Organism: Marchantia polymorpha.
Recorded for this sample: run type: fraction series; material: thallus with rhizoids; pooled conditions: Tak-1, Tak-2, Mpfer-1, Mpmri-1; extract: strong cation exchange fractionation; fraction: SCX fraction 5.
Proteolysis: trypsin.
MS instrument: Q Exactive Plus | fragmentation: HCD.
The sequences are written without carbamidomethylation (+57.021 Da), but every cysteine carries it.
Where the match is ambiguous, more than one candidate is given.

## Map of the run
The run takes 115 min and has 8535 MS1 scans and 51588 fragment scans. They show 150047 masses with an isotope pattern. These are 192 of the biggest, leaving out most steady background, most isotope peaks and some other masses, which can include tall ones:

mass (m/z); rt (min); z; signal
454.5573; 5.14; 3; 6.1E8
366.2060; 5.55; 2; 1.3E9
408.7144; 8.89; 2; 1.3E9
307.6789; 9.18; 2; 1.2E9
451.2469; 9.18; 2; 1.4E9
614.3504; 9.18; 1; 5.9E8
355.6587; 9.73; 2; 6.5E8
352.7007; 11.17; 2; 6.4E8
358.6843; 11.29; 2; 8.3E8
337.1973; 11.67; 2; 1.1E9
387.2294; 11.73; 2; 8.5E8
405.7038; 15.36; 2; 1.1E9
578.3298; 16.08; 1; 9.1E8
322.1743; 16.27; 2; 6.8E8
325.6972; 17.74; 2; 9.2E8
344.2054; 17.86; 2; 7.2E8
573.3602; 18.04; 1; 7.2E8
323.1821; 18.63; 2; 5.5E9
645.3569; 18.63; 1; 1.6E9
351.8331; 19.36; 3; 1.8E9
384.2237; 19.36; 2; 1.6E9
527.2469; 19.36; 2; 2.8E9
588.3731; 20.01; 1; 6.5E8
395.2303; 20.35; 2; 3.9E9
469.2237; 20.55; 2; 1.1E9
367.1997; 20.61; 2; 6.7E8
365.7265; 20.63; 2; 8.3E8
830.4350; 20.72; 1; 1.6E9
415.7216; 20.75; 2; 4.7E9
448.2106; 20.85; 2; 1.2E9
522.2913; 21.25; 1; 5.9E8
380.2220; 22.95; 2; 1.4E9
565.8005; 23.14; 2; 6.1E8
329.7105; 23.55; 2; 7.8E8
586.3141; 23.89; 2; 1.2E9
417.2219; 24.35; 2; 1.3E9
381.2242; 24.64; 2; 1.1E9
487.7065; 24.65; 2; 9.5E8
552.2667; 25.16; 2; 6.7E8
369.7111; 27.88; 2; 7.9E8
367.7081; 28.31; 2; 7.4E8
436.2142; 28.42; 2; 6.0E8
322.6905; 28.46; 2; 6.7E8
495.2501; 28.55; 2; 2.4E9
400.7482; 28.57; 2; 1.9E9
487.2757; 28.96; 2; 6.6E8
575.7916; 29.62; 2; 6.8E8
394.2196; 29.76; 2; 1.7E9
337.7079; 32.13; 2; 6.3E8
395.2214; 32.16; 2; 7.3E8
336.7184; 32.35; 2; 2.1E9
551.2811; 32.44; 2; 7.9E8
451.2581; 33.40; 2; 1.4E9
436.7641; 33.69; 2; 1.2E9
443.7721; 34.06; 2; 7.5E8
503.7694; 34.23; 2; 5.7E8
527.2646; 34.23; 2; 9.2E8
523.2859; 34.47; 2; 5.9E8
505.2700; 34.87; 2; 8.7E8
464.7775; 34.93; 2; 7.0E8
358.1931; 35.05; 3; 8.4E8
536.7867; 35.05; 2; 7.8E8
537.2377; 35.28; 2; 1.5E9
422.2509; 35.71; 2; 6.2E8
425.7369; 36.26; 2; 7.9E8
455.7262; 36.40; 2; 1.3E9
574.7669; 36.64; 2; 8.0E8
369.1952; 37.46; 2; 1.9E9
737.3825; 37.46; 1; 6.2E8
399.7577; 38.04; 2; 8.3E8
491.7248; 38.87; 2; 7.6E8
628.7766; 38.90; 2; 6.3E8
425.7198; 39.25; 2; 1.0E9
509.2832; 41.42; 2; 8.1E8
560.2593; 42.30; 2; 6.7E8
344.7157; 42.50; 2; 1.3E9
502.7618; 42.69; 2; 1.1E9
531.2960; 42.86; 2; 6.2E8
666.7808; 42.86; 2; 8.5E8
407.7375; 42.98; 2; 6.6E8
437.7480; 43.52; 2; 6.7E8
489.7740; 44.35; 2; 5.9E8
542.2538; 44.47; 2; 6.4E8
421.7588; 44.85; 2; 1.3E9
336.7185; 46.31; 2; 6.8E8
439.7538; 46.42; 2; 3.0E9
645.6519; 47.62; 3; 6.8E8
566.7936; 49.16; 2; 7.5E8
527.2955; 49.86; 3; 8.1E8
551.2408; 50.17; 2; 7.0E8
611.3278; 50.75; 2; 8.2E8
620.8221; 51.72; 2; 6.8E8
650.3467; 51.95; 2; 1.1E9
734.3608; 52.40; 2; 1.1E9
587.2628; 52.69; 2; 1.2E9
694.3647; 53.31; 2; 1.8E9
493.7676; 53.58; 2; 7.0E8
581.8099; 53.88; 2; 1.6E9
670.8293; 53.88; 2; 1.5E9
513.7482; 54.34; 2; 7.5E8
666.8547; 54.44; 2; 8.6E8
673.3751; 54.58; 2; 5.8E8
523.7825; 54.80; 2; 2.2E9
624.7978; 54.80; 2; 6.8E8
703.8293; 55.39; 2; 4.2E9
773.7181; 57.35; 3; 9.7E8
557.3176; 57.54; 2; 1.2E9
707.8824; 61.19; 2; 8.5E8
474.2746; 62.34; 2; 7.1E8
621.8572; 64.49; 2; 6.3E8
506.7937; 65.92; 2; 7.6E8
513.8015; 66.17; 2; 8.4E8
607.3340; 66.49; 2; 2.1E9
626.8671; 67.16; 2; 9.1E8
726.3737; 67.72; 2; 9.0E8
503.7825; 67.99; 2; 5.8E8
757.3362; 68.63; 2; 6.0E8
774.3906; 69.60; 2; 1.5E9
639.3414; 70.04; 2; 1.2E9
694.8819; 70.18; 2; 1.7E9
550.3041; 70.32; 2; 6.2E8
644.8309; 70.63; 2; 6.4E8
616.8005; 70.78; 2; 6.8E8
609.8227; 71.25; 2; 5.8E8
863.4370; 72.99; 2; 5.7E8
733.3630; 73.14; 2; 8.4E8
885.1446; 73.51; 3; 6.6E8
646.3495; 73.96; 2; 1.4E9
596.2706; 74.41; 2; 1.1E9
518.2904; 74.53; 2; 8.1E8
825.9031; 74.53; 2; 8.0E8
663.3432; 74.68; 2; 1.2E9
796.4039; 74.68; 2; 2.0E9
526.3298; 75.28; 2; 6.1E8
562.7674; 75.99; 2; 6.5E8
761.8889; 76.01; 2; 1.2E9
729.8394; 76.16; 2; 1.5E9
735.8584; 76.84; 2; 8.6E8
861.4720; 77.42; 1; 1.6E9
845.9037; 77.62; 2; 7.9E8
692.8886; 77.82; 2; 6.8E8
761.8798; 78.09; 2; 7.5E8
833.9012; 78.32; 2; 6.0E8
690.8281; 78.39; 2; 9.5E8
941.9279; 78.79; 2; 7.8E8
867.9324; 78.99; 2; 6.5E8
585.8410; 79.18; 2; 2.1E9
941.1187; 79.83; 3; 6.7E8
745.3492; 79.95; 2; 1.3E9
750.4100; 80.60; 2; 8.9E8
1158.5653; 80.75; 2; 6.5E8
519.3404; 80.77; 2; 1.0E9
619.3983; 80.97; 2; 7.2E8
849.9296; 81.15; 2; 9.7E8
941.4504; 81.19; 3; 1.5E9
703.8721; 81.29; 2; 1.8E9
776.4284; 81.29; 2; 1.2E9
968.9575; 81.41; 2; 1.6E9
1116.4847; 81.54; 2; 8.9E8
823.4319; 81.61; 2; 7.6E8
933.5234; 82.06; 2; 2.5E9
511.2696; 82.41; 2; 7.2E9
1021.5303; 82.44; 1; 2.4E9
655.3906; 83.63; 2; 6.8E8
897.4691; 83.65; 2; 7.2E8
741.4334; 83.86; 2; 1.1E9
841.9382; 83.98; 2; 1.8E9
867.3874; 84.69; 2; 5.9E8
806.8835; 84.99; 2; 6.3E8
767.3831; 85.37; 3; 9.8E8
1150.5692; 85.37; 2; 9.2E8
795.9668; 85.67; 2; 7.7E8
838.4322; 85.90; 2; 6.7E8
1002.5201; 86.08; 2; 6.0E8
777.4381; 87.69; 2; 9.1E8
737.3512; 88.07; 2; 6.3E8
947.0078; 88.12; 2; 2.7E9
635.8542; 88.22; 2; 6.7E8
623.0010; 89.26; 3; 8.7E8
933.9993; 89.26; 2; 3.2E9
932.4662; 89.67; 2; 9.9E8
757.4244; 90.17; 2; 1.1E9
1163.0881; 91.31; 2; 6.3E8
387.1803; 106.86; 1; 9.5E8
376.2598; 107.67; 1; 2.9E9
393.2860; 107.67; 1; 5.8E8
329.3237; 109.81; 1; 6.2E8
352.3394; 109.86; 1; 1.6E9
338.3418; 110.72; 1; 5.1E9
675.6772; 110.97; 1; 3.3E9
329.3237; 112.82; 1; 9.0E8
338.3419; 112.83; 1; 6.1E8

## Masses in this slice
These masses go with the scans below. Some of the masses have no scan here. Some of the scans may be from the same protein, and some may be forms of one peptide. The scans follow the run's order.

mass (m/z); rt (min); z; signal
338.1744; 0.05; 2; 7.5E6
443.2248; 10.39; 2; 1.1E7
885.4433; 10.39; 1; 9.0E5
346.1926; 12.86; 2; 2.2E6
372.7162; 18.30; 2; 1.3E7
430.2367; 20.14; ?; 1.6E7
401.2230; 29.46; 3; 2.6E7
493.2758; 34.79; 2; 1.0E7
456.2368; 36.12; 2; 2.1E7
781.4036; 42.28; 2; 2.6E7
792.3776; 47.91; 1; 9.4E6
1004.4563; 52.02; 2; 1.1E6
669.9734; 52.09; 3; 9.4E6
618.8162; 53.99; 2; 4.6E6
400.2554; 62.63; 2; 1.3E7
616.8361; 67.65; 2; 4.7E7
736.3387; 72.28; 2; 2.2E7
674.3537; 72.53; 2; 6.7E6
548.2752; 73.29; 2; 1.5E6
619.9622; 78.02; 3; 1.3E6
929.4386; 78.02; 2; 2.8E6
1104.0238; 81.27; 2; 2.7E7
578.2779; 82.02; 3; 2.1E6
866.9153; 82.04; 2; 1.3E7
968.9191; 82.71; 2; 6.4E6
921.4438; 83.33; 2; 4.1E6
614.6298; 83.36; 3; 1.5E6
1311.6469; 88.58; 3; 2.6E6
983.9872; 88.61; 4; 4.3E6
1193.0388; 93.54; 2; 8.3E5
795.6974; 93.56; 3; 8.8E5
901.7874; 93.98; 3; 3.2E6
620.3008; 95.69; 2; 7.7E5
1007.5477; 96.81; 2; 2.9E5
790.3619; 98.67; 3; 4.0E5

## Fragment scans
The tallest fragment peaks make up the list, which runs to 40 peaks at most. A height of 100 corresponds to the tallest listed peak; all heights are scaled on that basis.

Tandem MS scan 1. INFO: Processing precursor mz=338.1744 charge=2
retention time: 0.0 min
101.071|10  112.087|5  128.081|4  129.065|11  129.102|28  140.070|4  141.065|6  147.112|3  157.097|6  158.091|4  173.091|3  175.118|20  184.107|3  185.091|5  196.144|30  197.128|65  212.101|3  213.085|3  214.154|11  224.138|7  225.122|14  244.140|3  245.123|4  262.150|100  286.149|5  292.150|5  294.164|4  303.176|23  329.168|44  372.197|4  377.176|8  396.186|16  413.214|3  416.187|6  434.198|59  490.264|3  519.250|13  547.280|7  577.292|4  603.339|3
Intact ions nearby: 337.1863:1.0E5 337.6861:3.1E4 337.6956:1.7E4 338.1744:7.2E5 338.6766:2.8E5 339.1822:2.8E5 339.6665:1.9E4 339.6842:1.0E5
Candidates, best first:
1. GAIGDSR | 50%
2. GALGDSR | 50%
The sequence fits with Ile and with Leu.
Protein: Peptidase A1 domain-containing protein (AXG93_2675s1180, A0A176VRN8)
Ion assignments under the best match:
y1: 175.118
y2: 262.150
y3: 377.176
y4: 434.198
y5: 547.280
b2: 129.065
y1-NH3: 158.091
y2-H2O: 244.140
y2-NH3: 245.123
y4-H2O: 416.187
b3-H2O: 224.138
b5-H2O: 396.186
a2: 101.071
a3: 214.154
prec-H2O++: 329.168
imm. R-NH3: 112.087

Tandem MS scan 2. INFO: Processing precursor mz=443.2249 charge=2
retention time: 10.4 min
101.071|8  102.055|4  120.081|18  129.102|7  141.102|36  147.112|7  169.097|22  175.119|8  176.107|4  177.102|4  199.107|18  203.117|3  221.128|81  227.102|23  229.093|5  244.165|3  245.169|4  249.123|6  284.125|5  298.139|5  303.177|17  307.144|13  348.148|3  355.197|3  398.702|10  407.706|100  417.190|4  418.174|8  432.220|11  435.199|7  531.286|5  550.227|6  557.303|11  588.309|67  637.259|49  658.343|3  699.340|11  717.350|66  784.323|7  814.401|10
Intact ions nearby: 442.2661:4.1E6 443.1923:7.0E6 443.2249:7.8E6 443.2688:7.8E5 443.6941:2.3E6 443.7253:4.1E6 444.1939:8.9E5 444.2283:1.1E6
Candidates, best first:
1. APEGVEQR | 99%
Protein: Glycosyltransferase (AXG93_406s1040, A0A176VB69)
Ion assignments:
y1: 175.119
y2: 303.177
y3: 432.220
y4: 531.286
y5: 588.309
y6: 717.350
y7: 814.401
y7++: 407.706
b2: 169.097
b3: 298.139
y6-H2O: 699.340
y7-H2O++: 398.702
a2: 141.102
internal PE-CO: 199.107
internal PE: 227.102
internal PEG: 284.125
imm. Q: 101.071
imm. E: 102.055
Probable second peptide in the scan: TFSDQCK, 2+, precursor 443.19. Ions: y1 147.112, b2 249.123, y2 307.144, y3 435.199, y4 550.227, y5 637.259, y6 784.323

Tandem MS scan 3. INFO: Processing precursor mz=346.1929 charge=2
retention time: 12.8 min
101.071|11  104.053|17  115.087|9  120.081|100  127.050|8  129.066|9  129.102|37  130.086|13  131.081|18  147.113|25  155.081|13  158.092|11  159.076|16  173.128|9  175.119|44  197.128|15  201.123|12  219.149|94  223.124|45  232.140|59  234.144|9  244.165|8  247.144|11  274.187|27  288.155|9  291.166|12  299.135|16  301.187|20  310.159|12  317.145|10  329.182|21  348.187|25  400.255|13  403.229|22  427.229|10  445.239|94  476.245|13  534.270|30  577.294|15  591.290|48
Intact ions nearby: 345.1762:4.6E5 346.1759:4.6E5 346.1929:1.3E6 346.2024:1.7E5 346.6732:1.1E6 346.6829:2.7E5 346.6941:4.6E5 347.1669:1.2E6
Candidates, best first:
1. FVPGGSK | 99%
Protein: PsbP C-terminal domain-containing protein (AXG93_1487s1320, A0A176WQL4)
Ion assignments:
y1: 147.113
y2: 234.144
y3: 291.166
y4: 348.187
y5: 445.239
y5++: 223.124
b2: 247.144
y1-H2O: 129.102
y1-NH3: 130.086
y5-H2O: 427.229
a2: 219.149
internal PG: 155.081
internal VP: 197.128
internal PGGS: 299.135
imm. F: 120.081

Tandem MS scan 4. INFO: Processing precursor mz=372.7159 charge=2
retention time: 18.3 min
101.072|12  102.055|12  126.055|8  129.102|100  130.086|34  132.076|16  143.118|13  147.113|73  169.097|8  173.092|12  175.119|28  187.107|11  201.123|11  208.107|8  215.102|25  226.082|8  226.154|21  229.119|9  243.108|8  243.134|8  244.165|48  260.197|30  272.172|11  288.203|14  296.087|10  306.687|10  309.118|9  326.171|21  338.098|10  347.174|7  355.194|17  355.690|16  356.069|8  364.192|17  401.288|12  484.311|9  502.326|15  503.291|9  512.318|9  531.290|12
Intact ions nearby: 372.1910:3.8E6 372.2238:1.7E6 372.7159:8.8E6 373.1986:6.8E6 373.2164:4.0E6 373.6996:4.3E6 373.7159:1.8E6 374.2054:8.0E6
Candidates, best first:
1. QLADGIK | 40%
2. GLADQLK | 15%
Another sequence also explains some of the peaks.
Protein: Peptidase A1 domain-containing protein (AXG93_2675s1180, A0A176VRN8), if the peptide is right
Ion assignments under the best match:
y1: 147.113
y2: 260.197
y5: 503.291
y1-H2O: 129.102
y1-NH3: 130.086
a1: 101.072

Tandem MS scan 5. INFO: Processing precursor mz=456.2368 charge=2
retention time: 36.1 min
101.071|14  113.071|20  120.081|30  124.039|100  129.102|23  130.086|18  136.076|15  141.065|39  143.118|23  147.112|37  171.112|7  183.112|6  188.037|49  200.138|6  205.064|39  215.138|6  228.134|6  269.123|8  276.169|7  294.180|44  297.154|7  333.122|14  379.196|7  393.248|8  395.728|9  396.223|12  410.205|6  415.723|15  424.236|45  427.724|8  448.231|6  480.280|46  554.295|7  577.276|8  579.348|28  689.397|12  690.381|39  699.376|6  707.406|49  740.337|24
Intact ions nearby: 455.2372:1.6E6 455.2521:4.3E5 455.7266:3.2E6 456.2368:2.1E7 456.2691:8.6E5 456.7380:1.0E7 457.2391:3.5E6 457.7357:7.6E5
Candidates, best first:
1. GM(ox)QVSVFK | 99%
Protein: GST N-terminal domain-containing protein (Mp_4g23710, A0AAF6BD26)
Ion assignments:
y1: 147.112
y2: 294.180
y3: 393.248
y4: 480.280
y5: 579.348
y6: 707.406
y7++: 427.724
b2: 205.064
b3: 333.122
y1-H2O: 129.102
y1-NH3: 130.086
y2-H2O: 276.169
y6-H2O: 689.397
y6-NH3: 690.381
y7-CH4SO++: 395.728
b2-CH4SO: 141.065
b3-CH4SO: 269.123
b6-CH4SO: 554.295
prec-CH4SO++: 424.236
internal QV-CO: 200.138
internal QV: 228.134
imm. Q: 101.071
imm. F: 120.081

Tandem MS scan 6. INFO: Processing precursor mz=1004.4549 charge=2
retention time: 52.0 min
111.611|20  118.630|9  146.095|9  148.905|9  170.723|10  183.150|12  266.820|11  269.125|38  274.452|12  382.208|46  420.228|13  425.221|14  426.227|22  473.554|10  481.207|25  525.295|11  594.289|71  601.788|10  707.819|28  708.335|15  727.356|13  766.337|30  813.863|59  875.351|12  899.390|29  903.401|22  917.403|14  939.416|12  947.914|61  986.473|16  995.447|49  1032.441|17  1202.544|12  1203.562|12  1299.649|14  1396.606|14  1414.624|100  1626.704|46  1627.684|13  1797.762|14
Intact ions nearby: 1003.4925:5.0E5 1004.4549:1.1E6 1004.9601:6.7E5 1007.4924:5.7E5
Candidates, best first:
1. LPGNPDPDAVEHGSSDCLK | 99%
Protein: Glycosyltransferase (AXG93_406s1040, A0A176VB69)
Ion assignments:
y3: 420.228
y7: 766.337
y8: 903.401
y9: 1032.441
y11: 1202.544
y13: 1414.624
y13++: 707.819
y15: 1626.704
y15++: 813.863
y17: 1797.762
y17++: 899.390
y18++: 947.914
b4: 382.208
b6: 594.289
y13-H2O: 1396.606
y18-NH3++: 939.416
a2: 183.150
prec-H2O++: 995.447
internal PGN: 269.125
internal PGNPD: 481.207

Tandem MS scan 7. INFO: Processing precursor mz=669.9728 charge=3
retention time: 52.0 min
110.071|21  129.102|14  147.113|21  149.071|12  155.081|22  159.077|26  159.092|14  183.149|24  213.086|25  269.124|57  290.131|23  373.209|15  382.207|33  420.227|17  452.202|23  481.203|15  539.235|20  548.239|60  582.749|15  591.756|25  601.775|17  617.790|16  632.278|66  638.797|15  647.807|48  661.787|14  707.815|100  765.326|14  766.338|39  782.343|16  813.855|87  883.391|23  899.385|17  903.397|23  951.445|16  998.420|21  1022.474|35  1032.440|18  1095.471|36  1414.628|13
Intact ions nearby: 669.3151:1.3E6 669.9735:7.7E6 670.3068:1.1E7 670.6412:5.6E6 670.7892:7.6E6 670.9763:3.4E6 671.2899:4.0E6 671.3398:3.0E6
Same neutral mass as scan 6, at another charge and at about the same time. The peaks in common include scan 6's y3, y7, y8, y9, y13, y13++, y15++ and y17++.
Candidates, best first:
1. LPGNPDPDAVEHGSSDCLK | 99%
Protein: Glycosyltransferase (AXG93_406s1040, A0A176VB69)
Ion assignments:
y1: 147.113
y3: 420.227
y7: 766.338
y8: 903.397
y8++: 452.202
y9: 1032.440
y11++: 601.775
y13: 1414.628
y13++: 707.815
y14++: 765.326
y15++: 813.855
y17++: 899.385
y18+++: 632.278
b4: 382.207
y1-H2O: 129.102
a2: 183.149
internal PG: 155.081
internal PD: 213.086
internal PGN: 269.124
internal PGNPD: 481.203
imm. H: 110.071
Probable second peptide in the scan: SASPDTYEEWR, 2+, precursor 670.79. Ions: b2 159.077, y5 782.343, y6 883.391, y7 998.420, y8 1095.471

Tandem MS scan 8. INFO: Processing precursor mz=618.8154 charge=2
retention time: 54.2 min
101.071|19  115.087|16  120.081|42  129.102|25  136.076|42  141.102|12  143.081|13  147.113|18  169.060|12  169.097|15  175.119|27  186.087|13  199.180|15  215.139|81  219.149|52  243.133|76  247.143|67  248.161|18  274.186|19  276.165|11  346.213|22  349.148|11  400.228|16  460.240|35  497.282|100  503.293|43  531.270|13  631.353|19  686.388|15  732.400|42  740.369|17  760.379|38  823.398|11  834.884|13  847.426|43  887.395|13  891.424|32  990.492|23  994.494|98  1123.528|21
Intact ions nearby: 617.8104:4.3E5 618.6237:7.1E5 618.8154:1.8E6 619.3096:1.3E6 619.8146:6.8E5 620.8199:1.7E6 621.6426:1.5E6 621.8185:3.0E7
Candidates, best first:
1. VFVMGATAPESK | 99%
Protein: PsbP C-terminal domain-containing protein (AXG93_1487s1320, A0A176WQL4)
Ion assignments:
y1: 147.113
y4: 460.240
y8: 760.379
y9: 891.424
y10: 990.492
b2: 247.143
b3: 346.213
y1-H2O: 129.102
a2: 219.149
imm. F: 120.081

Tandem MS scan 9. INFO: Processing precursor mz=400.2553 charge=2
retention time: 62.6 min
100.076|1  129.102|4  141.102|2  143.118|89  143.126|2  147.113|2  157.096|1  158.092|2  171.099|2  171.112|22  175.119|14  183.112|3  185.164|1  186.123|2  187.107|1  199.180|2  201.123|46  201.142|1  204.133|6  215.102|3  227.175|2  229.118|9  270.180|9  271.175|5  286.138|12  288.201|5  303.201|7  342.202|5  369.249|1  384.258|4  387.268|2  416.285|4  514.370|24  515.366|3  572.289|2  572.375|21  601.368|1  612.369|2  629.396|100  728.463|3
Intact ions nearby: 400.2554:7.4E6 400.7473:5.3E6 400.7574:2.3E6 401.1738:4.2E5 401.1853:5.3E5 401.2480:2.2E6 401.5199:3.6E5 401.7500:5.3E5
Candidates, best first:
1. AVDILLR | 95%
Protein: GST N-terminal domain-containing protein (Mp_4g23710, A0AAF6BD26)
Ion assignments:
y1: 175.119
y2: 288.201
y4: 514.370
y5: 629.396
y6: 728.463
b2: 171.112
b3: 286.138
y1-NH3: 158.092
y2-NH3: 271.175
y3-NH3: 384.258
y5-NH3: 612.369
a2: 143.118
internal VD-CO: 187.107
internal IL-CO: 199.180
internal DI-CO: 201.123
internal VD: 215.102
internal IL: 227.175
internal DI: 229.118
internal DIL: 342.202

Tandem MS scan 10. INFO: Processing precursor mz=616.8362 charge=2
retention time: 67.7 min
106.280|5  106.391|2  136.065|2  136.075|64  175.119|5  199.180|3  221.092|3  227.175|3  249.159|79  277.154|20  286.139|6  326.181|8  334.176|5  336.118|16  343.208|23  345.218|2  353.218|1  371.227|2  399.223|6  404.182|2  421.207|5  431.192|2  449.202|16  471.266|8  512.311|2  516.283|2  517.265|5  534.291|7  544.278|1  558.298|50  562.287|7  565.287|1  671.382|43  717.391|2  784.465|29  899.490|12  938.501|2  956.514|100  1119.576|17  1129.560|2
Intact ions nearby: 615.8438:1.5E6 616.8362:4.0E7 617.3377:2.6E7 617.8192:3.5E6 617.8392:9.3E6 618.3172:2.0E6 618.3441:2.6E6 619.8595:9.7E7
Candidates, best first:
1. LYGDLLSQPAR | 99%
Protein: GST N-terminal domain-containing protein (Mp_4g23710, A0AAF6BD26)
Ion assignments:
y1: 175.119
y3: 343.208
y4: 471.266
y5: 558.298
y6: 671.382
y7: 784.465
y8: 899.490
y9: 956.514
y10: 1119.576
b2: 277.154
b3: 334.176
b4: 449.202
b5: 562.287
y3-NH3: 326.181
y9-H2O: 938.501
b4-H2O: 431.192
b5-H2O: 544.278
a2: 249.159
a4: 421.207
a5: 534.291
internal LL-CO: 199.180
internal YG: 221.092
internal LL: 227.175
internal GDL: 286.139
internal YGD: 336.118
internal GDLL: 399.223
imm. Y: 136.075

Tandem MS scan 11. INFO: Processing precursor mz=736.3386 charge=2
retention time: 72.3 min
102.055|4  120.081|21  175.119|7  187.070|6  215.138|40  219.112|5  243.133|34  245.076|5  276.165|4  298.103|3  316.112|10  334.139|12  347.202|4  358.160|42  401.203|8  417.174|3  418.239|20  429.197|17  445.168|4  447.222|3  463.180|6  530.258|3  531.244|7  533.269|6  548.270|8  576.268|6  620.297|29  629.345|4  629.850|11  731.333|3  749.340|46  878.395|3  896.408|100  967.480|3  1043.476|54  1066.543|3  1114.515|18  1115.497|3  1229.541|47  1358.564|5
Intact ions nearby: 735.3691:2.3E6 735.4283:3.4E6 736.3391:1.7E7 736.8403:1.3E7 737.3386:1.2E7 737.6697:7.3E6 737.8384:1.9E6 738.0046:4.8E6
Candidates, best first:
1. LEDAFFESDAATR | 99%
Protein: Glycosyltransferase (AXG93_406s1040, A0A176VB69)
Ion assignments:
y1: 175.119
y2: 276.165
y3: 347.202
y4: 418.239
y5: 533.269
y6: 620.297
y7: 749.340
y8: 896.408
y9: 1043.476
y10: 1114.515
y11: 1229.541
b2: 243.133
b3: 358.160
b4: 429.197
b5: 576.268
y7-H2O: 731.333
y8-H2O: 878.395
a2: 215.138
a4: 401.203
a5: 548.270
internal DA: 187.070
internal AF: 219.112
internal ED: 245.076
internal EDA-H2O: 298.103
internal EDA: 316.112
internal DAF: 334.139
internal EDAF: 463.180
imm. E: 102.055
imm. F: 120.081

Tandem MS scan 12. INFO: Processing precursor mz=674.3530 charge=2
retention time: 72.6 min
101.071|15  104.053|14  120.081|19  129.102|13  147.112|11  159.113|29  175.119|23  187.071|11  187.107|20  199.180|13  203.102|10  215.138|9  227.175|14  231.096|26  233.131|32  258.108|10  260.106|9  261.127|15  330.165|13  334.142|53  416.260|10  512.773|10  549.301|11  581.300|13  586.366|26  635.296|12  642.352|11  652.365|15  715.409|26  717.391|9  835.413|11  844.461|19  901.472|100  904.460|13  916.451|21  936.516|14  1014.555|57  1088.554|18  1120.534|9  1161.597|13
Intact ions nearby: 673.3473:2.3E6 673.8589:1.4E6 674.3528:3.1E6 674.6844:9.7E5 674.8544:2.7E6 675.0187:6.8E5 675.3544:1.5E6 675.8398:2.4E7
Candidates, best first:
1. SVM(ox)LGEEGLQLR | 99%
Protein: Glycosyltransferase (AXG93_406s1040, A0A176VB69)
Ion assignments:
y1: 175.119
y3: 416.260
y5: 586.366
y6: 715.409
y8: 901.472
y9: 1014.555
y10: 1161.597
y10++: 581.300
b2: 187.107
b3: 334.142
y10-CH4SO++: 549.301
a2: 159.113
prec-CH4SO++: 642.352
internal GE: 187.071
internal M(ox)L-CO: 233.131
internal M(ox)L: 261.127
imm. Q: 101.071
imm. M: 104.053

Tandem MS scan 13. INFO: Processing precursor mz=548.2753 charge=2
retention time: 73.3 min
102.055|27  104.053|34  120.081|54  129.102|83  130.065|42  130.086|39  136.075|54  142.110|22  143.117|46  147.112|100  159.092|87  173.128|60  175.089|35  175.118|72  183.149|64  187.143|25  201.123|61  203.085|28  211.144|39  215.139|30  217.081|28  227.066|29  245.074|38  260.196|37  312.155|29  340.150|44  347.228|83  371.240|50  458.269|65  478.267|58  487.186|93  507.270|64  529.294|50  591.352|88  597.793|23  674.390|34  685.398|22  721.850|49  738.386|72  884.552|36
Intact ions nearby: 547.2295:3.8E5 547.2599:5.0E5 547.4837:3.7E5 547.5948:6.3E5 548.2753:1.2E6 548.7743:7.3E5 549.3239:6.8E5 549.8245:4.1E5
Candidates, best first:
1. EDIM(ox)LMSLK | 99%
Protein: GST N-terminal domain-containing protein (Mp_4g23710, A0AAF6BD26)
Ion assignments:
y1: 147.112
y2: 260.196
y3: 347.228
y4: 478.267
y5: 591.352
y6: 738.386
b2: 245.074
y1-H2O: 129.102
y1-NH3: 130.086
y6-CH4SO: 674.390
b2-H2O: 227.066
b3-H2O: 340.150
b4-H2O: 487.186
a1: 102.055
a2: 217.081
imm. M: 104.053

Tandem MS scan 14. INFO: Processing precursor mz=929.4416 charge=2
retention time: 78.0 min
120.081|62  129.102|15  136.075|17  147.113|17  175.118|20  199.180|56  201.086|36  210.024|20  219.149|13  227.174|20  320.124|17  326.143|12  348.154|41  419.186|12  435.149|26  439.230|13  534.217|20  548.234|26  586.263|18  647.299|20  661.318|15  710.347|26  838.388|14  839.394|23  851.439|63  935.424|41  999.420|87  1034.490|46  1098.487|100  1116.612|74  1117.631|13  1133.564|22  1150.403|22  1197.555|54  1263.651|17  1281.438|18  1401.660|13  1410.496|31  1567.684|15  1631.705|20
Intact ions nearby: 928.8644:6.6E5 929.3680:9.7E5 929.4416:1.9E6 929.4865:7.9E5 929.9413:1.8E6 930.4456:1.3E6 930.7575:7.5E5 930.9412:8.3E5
Candidates, best first:
1. IIDDGFVVCESSTIM(ox)R | 99%
Protein: GST N-terminal domain-containing protein (Mp_4g23710, A0AAF6BD26)
Ion assignments:
y1: 175.118
y6: 710.347
y7: 839.394
y8: 999.420
y9: 1098.487
y10: 1197.555
y14: 1631.705
b2: 227.174
b6: 661.318
y8-CH4SO: 935.424
y9-CH4SO: 1034.490
y10-CH4SO: 1133.564
a2: 199.180
internal DGF: 320.124
internal DDGF: 435.149
imm. F: 120.081

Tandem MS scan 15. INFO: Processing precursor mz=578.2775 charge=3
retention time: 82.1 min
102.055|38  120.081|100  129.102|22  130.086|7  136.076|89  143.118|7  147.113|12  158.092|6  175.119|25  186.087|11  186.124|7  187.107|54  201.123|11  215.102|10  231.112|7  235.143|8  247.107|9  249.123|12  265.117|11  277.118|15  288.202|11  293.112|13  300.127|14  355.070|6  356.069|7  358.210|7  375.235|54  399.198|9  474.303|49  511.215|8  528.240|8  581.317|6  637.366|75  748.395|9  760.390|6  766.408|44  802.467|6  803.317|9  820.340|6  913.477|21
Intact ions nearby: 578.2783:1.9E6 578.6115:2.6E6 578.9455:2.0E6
Candidates, best first:
1. ANNVEYEFEYVSLR | 99%
Protein: a variant or close relative of GST N-terminal domain-containing protein (Mp_4g23710, A0AAF6BD26)
Ion assignments:
y1: 175.119
y2: 288.202
y3: 375.235
y4: 474.303
y5: 637.366
y6: 766.408
y7: 913.477
b2: 186.087
b3: 300.127
b4: 399.198
b5: 528.240
b7: 820.340
y3-NH3: 358.210
y6-H2O: 748.395
b5-NH3: 511.215
b7-NH3: 803.317
a2: 158.092
internal VS: 187.107
internal SL: 201.123
internal EF-CO: 249.123
internal EY-CO: 265.117
internal EF: 277.118
internal EY: 293.112
imm. E: 102.055
imm. F: 120.081
imm. Y: 136.076

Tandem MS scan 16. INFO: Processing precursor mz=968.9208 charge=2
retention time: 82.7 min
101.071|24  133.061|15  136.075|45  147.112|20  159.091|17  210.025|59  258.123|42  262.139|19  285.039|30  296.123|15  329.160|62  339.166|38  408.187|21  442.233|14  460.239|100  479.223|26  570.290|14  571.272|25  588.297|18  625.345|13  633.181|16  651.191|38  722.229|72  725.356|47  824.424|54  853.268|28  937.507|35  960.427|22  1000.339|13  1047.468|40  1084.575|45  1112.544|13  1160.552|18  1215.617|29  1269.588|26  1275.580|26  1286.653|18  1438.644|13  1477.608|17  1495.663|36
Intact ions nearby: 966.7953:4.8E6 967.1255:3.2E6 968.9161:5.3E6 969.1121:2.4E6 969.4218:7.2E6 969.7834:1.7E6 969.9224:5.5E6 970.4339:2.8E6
Candidates, best first: not identified

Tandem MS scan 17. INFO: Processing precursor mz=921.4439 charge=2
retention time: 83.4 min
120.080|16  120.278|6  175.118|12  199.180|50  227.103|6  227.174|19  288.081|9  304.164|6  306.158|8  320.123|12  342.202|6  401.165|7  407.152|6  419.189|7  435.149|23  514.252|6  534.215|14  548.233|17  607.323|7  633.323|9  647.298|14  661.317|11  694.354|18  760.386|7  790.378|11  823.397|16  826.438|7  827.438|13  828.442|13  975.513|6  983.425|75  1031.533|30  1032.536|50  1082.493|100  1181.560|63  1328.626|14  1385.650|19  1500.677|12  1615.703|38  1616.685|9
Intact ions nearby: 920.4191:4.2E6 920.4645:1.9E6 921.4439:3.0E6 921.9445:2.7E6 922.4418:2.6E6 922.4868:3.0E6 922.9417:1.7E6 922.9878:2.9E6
Relative to scan 14, the neutral mass is about 16.00 Da lighter. Recurring here: scan 14's b2, b6 and y1. Moved by the same mass: scan 14's y6 to 694.354, y7 to 823.397, y8 to 983.425, y9 to 1082.493, y10 to 1181.560.
Candidates, best first:
1. IIDDGFVVCESSTIMR | 99%
Protein: GST N-terminal domain-containing protein (Mp_4g23710, A0AAF6BD26)
Ion assignments:
y1: 175.118
y2: 306.158
y5: 607.323
y6: 694.354
y7: 823.397
y8: 983.425
y9: 1082.493
y10: 1181.560
y11: 1328.626
y12: 1385.650
y13: 1500.677
y14: 1615.703
b2: 227.174
b3: 342.202
b5: 514.252
b6: 661.317
b7: 760.386
a2: 199.180
a6: 633.323
internal DDG: 288.081
internal GFV: 304.164
internal DGF: 320.123
internal IDDG: 401.165
internal DGFV: 419.189
internal DDGF: 435.149
imm. F: 120.080

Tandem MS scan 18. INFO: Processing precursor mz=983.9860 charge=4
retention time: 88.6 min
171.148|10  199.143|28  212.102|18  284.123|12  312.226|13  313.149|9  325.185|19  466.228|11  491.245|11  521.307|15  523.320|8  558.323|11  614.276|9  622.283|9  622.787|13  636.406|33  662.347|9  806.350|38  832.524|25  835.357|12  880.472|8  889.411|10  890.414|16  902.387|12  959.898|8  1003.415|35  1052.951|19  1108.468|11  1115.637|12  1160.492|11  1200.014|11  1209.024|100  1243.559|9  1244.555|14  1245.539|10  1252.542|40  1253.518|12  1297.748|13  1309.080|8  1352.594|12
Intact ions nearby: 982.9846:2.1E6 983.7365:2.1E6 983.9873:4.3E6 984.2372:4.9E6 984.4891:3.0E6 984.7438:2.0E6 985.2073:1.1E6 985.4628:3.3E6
Candidates, best first:
1. VVLPNIPVPDALSLSPSQVSDGANTSQHNSSDVDEQSK via the M+1 peak | 90%
Protein: CDK5RAP1-like protein (AXG93_4492s1390, A0A176W5D9)
Ion assignments:
y4: 491.245
y10: 1108.468
y11: 1245.539
y17++: 902.387
y18++: 959.898
y19++: 1003.415
y20++: 1052.951
y22++: 1160.492
y23++: 1209.024
y23+++: 806.350
y24++: 1252.542
y24+++: 835.357
y25++: 1309.080
y26++: 1352.594
b2: 199.143
b3: 312.226
b5: 523.320
b6: 636.406
b8: 832.524
b11: 1115.637
y23-H2O++: 1200.014
b13-H2O: 1297.748
a2: 171.148
internal PN: 212.102
internal PDA: 284.123
internal PSQ: 313.149
internal LPN: 325.185
internal PNIPV: 521.307
internal PSQVSD: 614.276

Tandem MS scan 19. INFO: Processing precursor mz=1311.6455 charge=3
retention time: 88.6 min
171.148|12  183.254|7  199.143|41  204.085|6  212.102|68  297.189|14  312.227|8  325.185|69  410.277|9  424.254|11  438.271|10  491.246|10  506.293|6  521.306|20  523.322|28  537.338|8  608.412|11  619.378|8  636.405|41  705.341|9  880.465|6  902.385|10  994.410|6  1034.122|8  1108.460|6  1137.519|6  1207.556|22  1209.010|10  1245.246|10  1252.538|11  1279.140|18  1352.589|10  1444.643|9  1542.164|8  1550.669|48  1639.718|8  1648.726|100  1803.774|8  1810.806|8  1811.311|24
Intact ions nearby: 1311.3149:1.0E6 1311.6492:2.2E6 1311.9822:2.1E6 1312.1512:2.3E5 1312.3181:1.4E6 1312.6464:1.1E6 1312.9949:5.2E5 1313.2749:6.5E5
Candidates, best first:
1. VVLPNIPVPDALSLSPSQVSDGANTSQHNSSDVDEQSK via the M+1 peak | 90%
Protein: CDK5RAP1-like protein (AXG93_4492s1390, A0A176W5D9)
Ion assignments:
y4: 491.246
y6: 705.341
y10: 1108.460
y17: 1803.774
y17++: 902.385
y23++: 1209.010
y24++: 1252.538
y26++: 1352.589
y28++: 1444.643
y30++: 1550.669
y32++: 1648.726
y35+++: 1207.556
b2: 199.143
b3: 312.227
b5: 523.322
b6: 636.405
y19-H2O++: 994.410
y30-NH3++: 1542.164
y32-H2O++: 1639.718
b5-NH3: 506.293
b6-NH3: 619.378
a2: 171.148
a6: 608.412
internal LPN: 325.185
internal VLPN: 424.254
internal LPNI: 438.271
internal PNIPV: 521.306

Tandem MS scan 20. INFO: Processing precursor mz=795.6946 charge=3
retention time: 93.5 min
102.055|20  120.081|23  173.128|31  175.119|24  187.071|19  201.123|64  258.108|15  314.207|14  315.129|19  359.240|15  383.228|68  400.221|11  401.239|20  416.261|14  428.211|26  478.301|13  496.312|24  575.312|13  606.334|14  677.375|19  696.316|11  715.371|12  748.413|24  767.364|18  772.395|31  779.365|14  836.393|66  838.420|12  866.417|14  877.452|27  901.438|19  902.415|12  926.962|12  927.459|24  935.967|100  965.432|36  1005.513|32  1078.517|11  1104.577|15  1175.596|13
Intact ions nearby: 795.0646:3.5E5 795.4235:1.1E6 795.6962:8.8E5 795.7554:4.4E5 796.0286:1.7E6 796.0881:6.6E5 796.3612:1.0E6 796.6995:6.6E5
Candidates, best first:
1. DAAGLLCNSFEELEGGM(ox)TDALR | 99%
Protein: Glycosyltransferase (AXG93_406s1040, A0A176VB69)
Ion assignments:
y1: 175.119
y3: 359.240
y5: 575.312
y7: 779.365
y8: 836.393
y9: 965.432
y10: 1078.517
b2: 187.071
b3: 258.108
b4: 315.129
b5: 428.211
y7-CH4SO: 715.371
y8-CH4SO: 772.395
y9-CH4SO: 901.438
a5: 400.221
imm. E: 102.055
imm. F: 120.081

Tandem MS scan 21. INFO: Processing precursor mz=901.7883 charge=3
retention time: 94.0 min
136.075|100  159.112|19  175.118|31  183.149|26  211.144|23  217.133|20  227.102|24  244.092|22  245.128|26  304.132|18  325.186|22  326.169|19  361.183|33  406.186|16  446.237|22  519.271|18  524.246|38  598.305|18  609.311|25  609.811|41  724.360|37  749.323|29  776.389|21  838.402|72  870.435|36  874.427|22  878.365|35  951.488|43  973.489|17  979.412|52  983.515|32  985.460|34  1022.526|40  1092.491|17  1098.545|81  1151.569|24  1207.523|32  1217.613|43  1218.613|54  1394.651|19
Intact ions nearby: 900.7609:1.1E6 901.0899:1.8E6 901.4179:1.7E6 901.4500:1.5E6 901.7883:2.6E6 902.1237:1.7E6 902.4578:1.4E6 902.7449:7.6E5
Candidates, best first:
1. IPPGYQDVLDPLNEEALNSLYGER via the M+1 peak | 90%
Protein: PsbP C-terminal domain-containing protein (AXG93_1487s1320, A0A176WQL4)
Ion assignments:
y1: 175.118
y3: 361.183
y4: 524.246
y6: 724.360
y7: 838.402
y8: 951.488
y9: 1022.526
y10: 1151.569
y12: 1394.651
b2: 211.144
b8: 870.435
b9: 983.515
b10: 1098.545
a2: 183.149
internal QD: 244.092
internal PLN: 325.186
internal LDP: 326.169
imm. Y: 136.075

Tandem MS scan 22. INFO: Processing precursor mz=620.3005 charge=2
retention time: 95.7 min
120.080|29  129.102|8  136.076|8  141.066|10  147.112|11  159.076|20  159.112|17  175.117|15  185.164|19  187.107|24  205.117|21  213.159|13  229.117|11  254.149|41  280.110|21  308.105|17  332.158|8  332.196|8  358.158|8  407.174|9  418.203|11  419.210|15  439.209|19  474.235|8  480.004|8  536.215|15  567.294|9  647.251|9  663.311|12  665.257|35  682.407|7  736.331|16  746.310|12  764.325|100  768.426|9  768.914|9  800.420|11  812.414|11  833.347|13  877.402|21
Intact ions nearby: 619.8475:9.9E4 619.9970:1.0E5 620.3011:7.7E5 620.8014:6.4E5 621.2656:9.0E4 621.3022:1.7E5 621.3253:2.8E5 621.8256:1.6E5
Candidates, best first:
1. CFVEEVLASVS | 99%
Protein: Glycosyltransferase (AXG93_406s1040, A0A176VB69)
Ion assignments:
y2: 205.117
b2: 308.105
b3: 407.174
b4: 536.215
b5: 665.257
b6: 764.325
b7: 877.402
y2-H2O: 187.107
b5-H2O: 647.251
b6-H2O: 746.310
a2: 280.110
a6: 736.331
internal AS-H2O: 141.066
internal AS: 159.076
internal VL-CO: 185.164
internal VL: 213.159
internal VE: 229.117
internal VEE: 358.158
imm. F: 120.080

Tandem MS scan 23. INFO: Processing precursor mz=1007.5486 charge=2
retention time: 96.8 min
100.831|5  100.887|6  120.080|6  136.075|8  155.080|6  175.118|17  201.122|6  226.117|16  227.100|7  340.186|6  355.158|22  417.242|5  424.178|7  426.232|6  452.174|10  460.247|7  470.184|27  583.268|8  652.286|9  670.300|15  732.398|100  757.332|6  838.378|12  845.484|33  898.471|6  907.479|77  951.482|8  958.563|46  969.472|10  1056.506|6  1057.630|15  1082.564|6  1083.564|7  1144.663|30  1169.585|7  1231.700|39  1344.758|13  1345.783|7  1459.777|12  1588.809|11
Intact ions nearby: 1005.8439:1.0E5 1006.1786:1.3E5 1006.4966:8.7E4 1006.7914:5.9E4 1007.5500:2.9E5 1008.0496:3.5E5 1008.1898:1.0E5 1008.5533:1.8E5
Candidates, best first:
1. LSPGAEDLSSVLLPAFIER | 99%
Protein: Glycosyltransferase (AXG93_406s1040, A0A176VB69)
Ion assignments:
y1: 175.118
y3: 417.242
y6: 732.398
y7: 845.484
y8: 958.563
y9: 1057.630
y10: 1144.663
y11: 1231.700
y17++: 907.479
b2: 201.122
b5: 426.232
b7: 670.300
b11: 1056.506
b12: 1169.585
y17-H2O++: 898.471
b7-H2O: 652.286
internal PG: 155.080
internal PGA: 226.117
internal PGAE: 355.158
internal PGAED: 470.184
internal PGAEDL: 583.268
imm. F: 120.080

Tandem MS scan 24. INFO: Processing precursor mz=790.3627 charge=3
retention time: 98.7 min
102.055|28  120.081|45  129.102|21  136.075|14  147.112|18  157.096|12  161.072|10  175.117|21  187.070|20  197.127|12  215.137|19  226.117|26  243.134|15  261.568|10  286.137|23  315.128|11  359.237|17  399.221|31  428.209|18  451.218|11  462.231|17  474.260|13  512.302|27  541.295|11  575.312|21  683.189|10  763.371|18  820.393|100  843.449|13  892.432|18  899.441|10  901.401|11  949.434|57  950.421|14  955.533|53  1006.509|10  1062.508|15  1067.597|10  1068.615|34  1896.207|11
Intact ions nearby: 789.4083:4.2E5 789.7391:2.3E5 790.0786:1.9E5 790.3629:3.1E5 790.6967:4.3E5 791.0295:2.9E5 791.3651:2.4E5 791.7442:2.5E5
Against scan 20, this peptide measures about 16.00 Da lighter. Shared peaks include scan 20's b2, b4, b5, y1, y3 and y5. Shifted by that mass: scan 20's y7 to 763.371, y8 to 820.393, y9 to 949.434, y10 to 1062.508.
Candidates, best first:
1. DAAGLLCNSFEELEGGMTDALR | 99%
Protein: Glycosyltransferase (AXG93_406s1040, A0A176VB69)
Ion assignments:
y1: 175.117
y3: 359.237
y4: 474.260
y5: 575.312
y7: 763.371
y8: 820.393
y9: 949.434
y10: 1062.508
b2: 187.070
b4: 315.128
b5: 428.209
b6: 541.295
internal EL-CO: 215.137
internal EL: 243.134
imm. E: 102.055
imm. F: 120.081
Probable second peptide in the scan: GVELILPIDILAADK, 2+, precursor 790.47. Ions: y1 147.112, b2 157.096, b3 286.137, b4 399.221, b5 512.302, y9 955.533, y10 1068.615

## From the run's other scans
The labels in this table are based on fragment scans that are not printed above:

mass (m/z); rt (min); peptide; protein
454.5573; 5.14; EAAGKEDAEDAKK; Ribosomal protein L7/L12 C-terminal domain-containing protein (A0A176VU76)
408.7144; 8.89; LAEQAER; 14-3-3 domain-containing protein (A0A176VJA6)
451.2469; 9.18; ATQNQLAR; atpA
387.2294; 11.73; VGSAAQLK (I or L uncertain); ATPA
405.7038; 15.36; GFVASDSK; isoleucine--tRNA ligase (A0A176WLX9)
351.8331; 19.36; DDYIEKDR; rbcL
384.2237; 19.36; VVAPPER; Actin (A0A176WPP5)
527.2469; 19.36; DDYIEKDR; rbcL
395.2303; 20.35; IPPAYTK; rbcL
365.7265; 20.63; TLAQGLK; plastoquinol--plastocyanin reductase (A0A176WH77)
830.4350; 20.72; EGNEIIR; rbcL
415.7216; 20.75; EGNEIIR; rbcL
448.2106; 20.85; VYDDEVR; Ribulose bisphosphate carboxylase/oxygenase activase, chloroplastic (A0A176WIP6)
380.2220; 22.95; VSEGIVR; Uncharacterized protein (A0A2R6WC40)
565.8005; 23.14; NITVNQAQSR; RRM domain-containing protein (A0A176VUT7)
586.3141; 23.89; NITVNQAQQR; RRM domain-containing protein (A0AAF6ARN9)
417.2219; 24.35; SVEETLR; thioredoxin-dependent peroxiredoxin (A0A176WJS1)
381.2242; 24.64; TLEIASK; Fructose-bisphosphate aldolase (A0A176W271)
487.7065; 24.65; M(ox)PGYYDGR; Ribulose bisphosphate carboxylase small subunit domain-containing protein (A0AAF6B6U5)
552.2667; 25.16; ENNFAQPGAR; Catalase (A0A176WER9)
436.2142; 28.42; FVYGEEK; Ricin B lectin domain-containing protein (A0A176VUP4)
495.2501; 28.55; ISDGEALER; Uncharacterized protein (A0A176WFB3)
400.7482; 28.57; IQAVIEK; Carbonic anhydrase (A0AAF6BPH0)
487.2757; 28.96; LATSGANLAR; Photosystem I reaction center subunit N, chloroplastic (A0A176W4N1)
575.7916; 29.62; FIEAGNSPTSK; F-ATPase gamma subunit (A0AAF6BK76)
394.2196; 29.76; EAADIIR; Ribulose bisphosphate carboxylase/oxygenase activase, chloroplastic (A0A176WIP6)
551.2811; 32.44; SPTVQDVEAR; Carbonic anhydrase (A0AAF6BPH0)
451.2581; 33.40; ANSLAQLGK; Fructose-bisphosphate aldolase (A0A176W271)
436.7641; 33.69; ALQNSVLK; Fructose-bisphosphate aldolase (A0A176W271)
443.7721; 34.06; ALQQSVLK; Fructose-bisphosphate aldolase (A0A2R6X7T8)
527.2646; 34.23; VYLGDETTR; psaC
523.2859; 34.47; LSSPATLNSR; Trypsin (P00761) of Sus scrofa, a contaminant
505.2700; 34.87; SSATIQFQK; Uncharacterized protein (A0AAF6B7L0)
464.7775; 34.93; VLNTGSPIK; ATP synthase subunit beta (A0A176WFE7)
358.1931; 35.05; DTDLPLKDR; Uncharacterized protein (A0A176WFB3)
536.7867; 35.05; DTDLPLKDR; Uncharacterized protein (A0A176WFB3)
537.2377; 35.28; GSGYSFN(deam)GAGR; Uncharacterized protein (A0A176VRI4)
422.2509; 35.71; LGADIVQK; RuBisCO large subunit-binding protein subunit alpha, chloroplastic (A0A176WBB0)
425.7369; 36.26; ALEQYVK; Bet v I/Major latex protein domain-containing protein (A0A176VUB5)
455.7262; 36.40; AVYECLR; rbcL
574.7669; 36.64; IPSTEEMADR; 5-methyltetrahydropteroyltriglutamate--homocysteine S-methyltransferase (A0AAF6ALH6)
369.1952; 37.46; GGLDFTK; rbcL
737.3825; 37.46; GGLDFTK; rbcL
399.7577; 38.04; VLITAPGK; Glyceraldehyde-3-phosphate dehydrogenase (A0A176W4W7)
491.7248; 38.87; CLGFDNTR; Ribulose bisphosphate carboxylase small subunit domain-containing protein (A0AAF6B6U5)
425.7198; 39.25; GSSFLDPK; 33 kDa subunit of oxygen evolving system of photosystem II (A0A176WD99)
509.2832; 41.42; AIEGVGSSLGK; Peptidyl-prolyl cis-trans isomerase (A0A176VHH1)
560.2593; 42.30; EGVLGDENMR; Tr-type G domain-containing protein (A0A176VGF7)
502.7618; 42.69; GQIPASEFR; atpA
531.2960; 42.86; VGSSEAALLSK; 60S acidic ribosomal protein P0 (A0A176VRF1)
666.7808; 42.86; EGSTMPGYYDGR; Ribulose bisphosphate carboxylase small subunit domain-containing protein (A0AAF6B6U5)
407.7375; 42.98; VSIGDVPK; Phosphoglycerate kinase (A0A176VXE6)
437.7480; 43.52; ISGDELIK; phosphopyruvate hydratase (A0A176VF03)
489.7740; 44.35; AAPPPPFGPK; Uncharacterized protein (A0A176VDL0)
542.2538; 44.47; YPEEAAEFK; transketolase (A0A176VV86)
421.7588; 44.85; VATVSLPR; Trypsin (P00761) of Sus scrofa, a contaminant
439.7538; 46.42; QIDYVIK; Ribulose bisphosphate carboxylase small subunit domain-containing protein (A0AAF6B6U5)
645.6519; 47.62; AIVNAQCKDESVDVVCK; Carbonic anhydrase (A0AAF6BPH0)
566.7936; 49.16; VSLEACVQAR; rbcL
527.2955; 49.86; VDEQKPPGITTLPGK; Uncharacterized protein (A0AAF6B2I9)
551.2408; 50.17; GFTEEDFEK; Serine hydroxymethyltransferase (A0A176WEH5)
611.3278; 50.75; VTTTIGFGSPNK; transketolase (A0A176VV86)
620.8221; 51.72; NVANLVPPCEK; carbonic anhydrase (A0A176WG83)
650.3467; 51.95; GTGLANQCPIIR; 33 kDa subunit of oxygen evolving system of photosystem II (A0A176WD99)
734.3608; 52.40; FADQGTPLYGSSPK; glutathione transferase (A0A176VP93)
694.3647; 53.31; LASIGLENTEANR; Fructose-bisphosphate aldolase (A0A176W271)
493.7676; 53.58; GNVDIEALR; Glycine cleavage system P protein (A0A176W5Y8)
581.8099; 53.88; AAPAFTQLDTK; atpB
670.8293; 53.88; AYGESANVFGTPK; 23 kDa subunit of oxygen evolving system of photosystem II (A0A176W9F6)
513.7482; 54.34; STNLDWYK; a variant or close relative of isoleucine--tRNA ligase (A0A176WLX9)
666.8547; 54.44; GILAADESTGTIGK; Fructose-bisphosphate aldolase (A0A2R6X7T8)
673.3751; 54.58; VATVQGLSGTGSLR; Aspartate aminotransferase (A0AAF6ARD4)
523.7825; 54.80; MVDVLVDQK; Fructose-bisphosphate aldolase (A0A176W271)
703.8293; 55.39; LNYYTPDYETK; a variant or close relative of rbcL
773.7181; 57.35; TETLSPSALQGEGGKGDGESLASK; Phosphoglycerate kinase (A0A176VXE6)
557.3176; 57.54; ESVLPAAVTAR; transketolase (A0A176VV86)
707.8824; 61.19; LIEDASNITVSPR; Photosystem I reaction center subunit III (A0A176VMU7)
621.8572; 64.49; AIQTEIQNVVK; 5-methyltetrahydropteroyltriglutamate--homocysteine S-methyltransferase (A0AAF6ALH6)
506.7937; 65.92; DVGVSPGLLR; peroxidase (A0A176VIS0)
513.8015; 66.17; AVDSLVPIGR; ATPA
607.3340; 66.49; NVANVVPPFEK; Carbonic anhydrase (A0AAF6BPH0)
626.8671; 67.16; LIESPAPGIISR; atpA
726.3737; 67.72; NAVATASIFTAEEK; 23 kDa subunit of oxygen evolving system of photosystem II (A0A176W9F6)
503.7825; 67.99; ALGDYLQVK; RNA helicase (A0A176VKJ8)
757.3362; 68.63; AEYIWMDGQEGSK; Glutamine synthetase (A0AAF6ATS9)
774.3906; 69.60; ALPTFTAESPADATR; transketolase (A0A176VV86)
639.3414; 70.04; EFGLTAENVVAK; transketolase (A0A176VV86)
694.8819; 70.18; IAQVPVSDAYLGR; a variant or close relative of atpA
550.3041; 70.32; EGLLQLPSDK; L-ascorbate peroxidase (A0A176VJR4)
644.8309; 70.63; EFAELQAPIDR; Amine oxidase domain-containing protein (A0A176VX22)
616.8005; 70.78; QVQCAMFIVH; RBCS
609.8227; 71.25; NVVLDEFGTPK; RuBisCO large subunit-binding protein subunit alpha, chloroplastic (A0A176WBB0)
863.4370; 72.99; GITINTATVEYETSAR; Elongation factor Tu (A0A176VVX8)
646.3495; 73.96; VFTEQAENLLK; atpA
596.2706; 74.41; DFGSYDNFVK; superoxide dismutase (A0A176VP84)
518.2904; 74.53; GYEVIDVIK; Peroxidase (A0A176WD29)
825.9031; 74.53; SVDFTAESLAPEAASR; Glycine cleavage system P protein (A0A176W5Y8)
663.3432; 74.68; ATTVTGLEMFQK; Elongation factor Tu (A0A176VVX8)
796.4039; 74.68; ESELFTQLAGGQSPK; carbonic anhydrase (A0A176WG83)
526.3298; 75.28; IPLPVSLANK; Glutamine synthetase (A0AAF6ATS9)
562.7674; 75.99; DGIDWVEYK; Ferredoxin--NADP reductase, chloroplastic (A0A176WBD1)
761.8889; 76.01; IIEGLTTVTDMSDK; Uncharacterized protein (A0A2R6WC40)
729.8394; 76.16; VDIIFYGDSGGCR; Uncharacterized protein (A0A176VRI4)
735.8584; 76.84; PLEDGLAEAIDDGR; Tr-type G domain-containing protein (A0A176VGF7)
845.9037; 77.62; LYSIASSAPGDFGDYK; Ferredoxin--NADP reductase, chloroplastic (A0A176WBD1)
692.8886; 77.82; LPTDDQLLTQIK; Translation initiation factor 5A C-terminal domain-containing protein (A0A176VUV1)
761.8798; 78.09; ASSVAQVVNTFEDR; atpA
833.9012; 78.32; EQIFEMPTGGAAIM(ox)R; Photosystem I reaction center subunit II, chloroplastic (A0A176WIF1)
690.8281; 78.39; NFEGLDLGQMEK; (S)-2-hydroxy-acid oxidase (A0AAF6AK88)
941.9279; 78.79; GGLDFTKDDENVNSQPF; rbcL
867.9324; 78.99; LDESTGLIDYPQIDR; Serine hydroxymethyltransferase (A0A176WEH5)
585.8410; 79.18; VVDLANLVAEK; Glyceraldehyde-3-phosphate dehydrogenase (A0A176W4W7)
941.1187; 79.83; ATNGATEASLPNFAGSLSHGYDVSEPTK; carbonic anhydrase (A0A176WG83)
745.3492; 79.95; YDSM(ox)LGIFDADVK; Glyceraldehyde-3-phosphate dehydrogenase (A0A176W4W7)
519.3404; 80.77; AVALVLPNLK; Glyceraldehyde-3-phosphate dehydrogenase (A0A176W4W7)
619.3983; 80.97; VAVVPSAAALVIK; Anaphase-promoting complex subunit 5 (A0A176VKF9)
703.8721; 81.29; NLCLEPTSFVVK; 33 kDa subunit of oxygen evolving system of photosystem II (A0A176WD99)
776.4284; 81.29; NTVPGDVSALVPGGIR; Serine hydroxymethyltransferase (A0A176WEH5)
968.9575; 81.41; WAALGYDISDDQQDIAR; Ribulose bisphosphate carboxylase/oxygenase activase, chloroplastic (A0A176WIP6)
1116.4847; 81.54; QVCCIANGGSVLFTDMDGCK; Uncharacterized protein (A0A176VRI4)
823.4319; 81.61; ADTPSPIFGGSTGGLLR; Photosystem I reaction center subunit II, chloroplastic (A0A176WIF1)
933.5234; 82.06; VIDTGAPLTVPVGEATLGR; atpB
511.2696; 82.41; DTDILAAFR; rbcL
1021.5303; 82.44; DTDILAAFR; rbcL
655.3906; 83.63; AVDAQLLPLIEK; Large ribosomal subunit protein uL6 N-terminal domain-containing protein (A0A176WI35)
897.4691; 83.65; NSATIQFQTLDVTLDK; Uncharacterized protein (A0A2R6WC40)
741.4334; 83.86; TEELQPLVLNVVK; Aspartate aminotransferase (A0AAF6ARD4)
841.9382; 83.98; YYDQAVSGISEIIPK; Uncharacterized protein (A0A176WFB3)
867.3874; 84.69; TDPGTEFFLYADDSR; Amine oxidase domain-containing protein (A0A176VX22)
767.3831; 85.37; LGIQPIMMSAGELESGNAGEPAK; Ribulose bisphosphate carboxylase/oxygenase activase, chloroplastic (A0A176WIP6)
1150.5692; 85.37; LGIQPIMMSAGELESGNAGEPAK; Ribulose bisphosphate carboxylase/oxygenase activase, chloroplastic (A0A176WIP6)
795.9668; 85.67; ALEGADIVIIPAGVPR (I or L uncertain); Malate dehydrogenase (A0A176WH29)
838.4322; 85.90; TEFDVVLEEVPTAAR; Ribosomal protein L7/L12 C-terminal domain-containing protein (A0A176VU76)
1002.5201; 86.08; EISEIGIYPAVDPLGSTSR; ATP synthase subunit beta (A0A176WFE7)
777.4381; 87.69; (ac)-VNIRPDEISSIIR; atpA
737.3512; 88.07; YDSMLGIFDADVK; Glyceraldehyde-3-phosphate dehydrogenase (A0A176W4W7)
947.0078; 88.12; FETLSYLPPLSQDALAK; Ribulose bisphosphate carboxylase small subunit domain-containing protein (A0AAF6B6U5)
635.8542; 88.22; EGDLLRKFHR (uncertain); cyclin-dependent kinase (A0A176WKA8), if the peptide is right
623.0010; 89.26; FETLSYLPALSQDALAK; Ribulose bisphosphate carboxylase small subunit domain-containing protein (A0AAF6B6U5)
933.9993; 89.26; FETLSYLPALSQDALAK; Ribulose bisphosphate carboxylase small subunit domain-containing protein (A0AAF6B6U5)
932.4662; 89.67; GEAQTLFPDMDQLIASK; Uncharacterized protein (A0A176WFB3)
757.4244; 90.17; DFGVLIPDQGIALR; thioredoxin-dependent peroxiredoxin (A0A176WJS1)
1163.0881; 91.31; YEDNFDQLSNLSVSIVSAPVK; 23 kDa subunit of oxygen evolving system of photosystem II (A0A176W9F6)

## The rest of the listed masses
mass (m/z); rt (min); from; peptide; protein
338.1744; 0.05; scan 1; GAIGDSR (I or L uncertain); Peptidase A1 domain-containing protein (A0A176VRN8)
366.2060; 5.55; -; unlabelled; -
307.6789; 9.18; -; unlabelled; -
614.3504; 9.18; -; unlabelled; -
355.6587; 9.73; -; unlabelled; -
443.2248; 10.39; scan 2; APEGVEQR; Glycosyltransferase (A0A176VB69)
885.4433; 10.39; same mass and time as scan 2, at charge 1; APEGVEQR; Glycosyltransferase (A0A176VB69)
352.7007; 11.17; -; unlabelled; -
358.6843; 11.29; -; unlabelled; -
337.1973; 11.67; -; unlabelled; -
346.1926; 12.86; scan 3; FVPGGSK; PsbP C-terminal domain-containing protein (A0A176WQL4)
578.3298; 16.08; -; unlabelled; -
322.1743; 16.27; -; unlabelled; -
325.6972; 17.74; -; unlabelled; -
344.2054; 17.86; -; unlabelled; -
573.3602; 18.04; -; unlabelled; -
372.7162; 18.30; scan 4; QLADGIK (only a guess); Peptidase A1 domain-containing protein (A0A176VRN8), if the peptide is right
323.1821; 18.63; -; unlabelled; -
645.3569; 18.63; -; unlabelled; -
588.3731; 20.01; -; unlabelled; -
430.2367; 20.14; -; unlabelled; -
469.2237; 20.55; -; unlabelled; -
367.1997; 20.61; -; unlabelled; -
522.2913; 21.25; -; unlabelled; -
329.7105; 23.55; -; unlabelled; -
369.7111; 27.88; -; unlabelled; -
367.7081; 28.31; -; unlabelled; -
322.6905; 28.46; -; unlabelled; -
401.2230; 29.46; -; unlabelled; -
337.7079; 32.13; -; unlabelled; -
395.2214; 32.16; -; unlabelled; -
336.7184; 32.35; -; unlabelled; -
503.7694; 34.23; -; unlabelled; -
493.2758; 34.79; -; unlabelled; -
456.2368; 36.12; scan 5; GM(ox)QVSVFK; GST N-terminal domain-containing protein (A0AAF6BD26)
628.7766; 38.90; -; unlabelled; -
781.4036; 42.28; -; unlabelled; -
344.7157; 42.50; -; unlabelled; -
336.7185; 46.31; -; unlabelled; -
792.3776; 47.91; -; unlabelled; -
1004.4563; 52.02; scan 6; LPGNPDPDAVEHGSSDCLK; Glycosyltransferase (A0A176VB69)
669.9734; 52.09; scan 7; LPGNPDPDAVEHGSSDCLK; Glycosyltransferase (A0A176VB69)
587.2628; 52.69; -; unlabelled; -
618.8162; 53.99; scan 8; VFVMGATAPESK; PsbP C-terminal domain-containing protein (A0A176WQL4)
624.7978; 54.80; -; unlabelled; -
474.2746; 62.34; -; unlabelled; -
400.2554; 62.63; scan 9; AVDILLR; GST N-terminal domain-containing protein (A0AAF6BD26)
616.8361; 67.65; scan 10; LYGDLLSQPAR; GST N-terminal domain-containing protein (A0AAF6BD26)
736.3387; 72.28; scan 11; LEDAFFESDAATR; Glycosyltransferase (A0A176VB69)
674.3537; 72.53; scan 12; SVM(ox)LGEEGLQLR; Glycosyltransferase (A0A176VB69)
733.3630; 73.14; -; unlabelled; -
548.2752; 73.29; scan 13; EDIM(ox)LMSLK; GST N-terminal domain-containing protein (A0AAF6BD26)
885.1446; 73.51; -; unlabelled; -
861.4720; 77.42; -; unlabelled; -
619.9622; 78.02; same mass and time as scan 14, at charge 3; IIDDGFVVCESSTIM(ox)R; GST N-terminal domain-containing protein (A0AAF6BD26)
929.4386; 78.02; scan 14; IIDDGFVVCESSTIM(ox)R; GST N-terminal domain-containing protein (A0AAF6BD26)
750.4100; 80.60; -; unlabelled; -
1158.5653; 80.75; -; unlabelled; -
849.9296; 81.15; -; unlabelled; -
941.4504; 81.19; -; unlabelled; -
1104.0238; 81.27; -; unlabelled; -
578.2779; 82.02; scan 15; ANNVEYEFEYVSLR; a variant or close relative of GST N-terminal domain-containing protein (A0AAF6BD26)
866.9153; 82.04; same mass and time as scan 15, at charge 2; ANNVEYEFEYVSLR; a variant or close relative of GST N-terminal domain-containing protein (A0AAF6BD26)
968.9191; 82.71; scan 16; unlabelled; -
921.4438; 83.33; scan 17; IIDDGFVVCESSTIMR; GST N-terminal domain-containing protein (A0AAF6BD26)
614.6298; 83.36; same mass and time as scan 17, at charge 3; IIDDGFVVCESSTIMR; GST N-terminal domain-containing protein (A0AAF6BD26)
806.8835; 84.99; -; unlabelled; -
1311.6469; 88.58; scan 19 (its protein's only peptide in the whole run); VVLPNIPVPDALSLSPSQVSDGANTSQHNSSDVDEQSK via the M+1 peak; CDK5RAP1-like protein (A0A176W5D9) (rests on one peptide)
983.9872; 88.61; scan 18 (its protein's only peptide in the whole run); VVLPNIPVPDALSLSPSQVSDGANTSQHNSSDVDEQSK via the M+1 peak; CDK5RAP1-like protein (A0A176W5D9) (rests on one peptide)
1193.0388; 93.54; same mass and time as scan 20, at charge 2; DAAGLLCNSFEELEGGM(ox)TDALR; Glycosyltransferase (A0A176VB69)
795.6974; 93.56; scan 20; DAAGLLCNSFEELEGGM(ox)TDALR; Glycosyltransferase (A0A176VB69)
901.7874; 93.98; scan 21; IPPGYQDVLDPLNEEALNSLYGER via the M+1 peak; PsbP C-terminal domain-containing protein (A0A176WQL4)
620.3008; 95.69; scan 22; CFVEEVLASVS; Glycosyltransferase (A0A176VB69)
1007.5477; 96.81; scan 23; LSPGAEDLSSVLLPAFIER; Glycosyltransferase (A0A176VB69)
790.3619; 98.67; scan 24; DAAGLLCNSFEELEGGMTDALR; Glycosyltransferase (A0A176VB69)
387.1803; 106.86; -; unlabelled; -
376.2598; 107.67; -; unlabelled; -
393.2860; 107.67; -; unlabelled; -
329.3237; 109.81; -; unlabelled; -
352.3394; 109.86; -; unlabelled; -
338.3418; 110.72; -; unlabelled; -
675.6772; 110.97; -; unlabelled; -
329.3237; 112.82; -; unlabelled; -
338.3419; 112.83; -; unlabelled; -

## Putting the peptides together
- Scans 2, 6, 7, 11, 12, 20, 22, 23 and 24: 7 peptides of Glycosyltransferase (AXG93_406s1040, A0A176VB69). These scans cover residues 2-9, 69-81, 198-219, 244-262, 308-326, 468-479 and 505-515 of its 515 residues.
- Scans 3, 8 and 21: 3 peptides of PsbP C-terminal domain-containing protein (AXG93_1487s1320, A0A176WQL4). These scans cover residues 158-181, 233-239 and 280-291 of its 309 residues.
- Scans 5, 9, 10, 13, 14, 15 and 17: 6 peptides of GST N-terminal domain-containing protein (Mp_4g23710, A0AAF6BD26) or of its close relatives.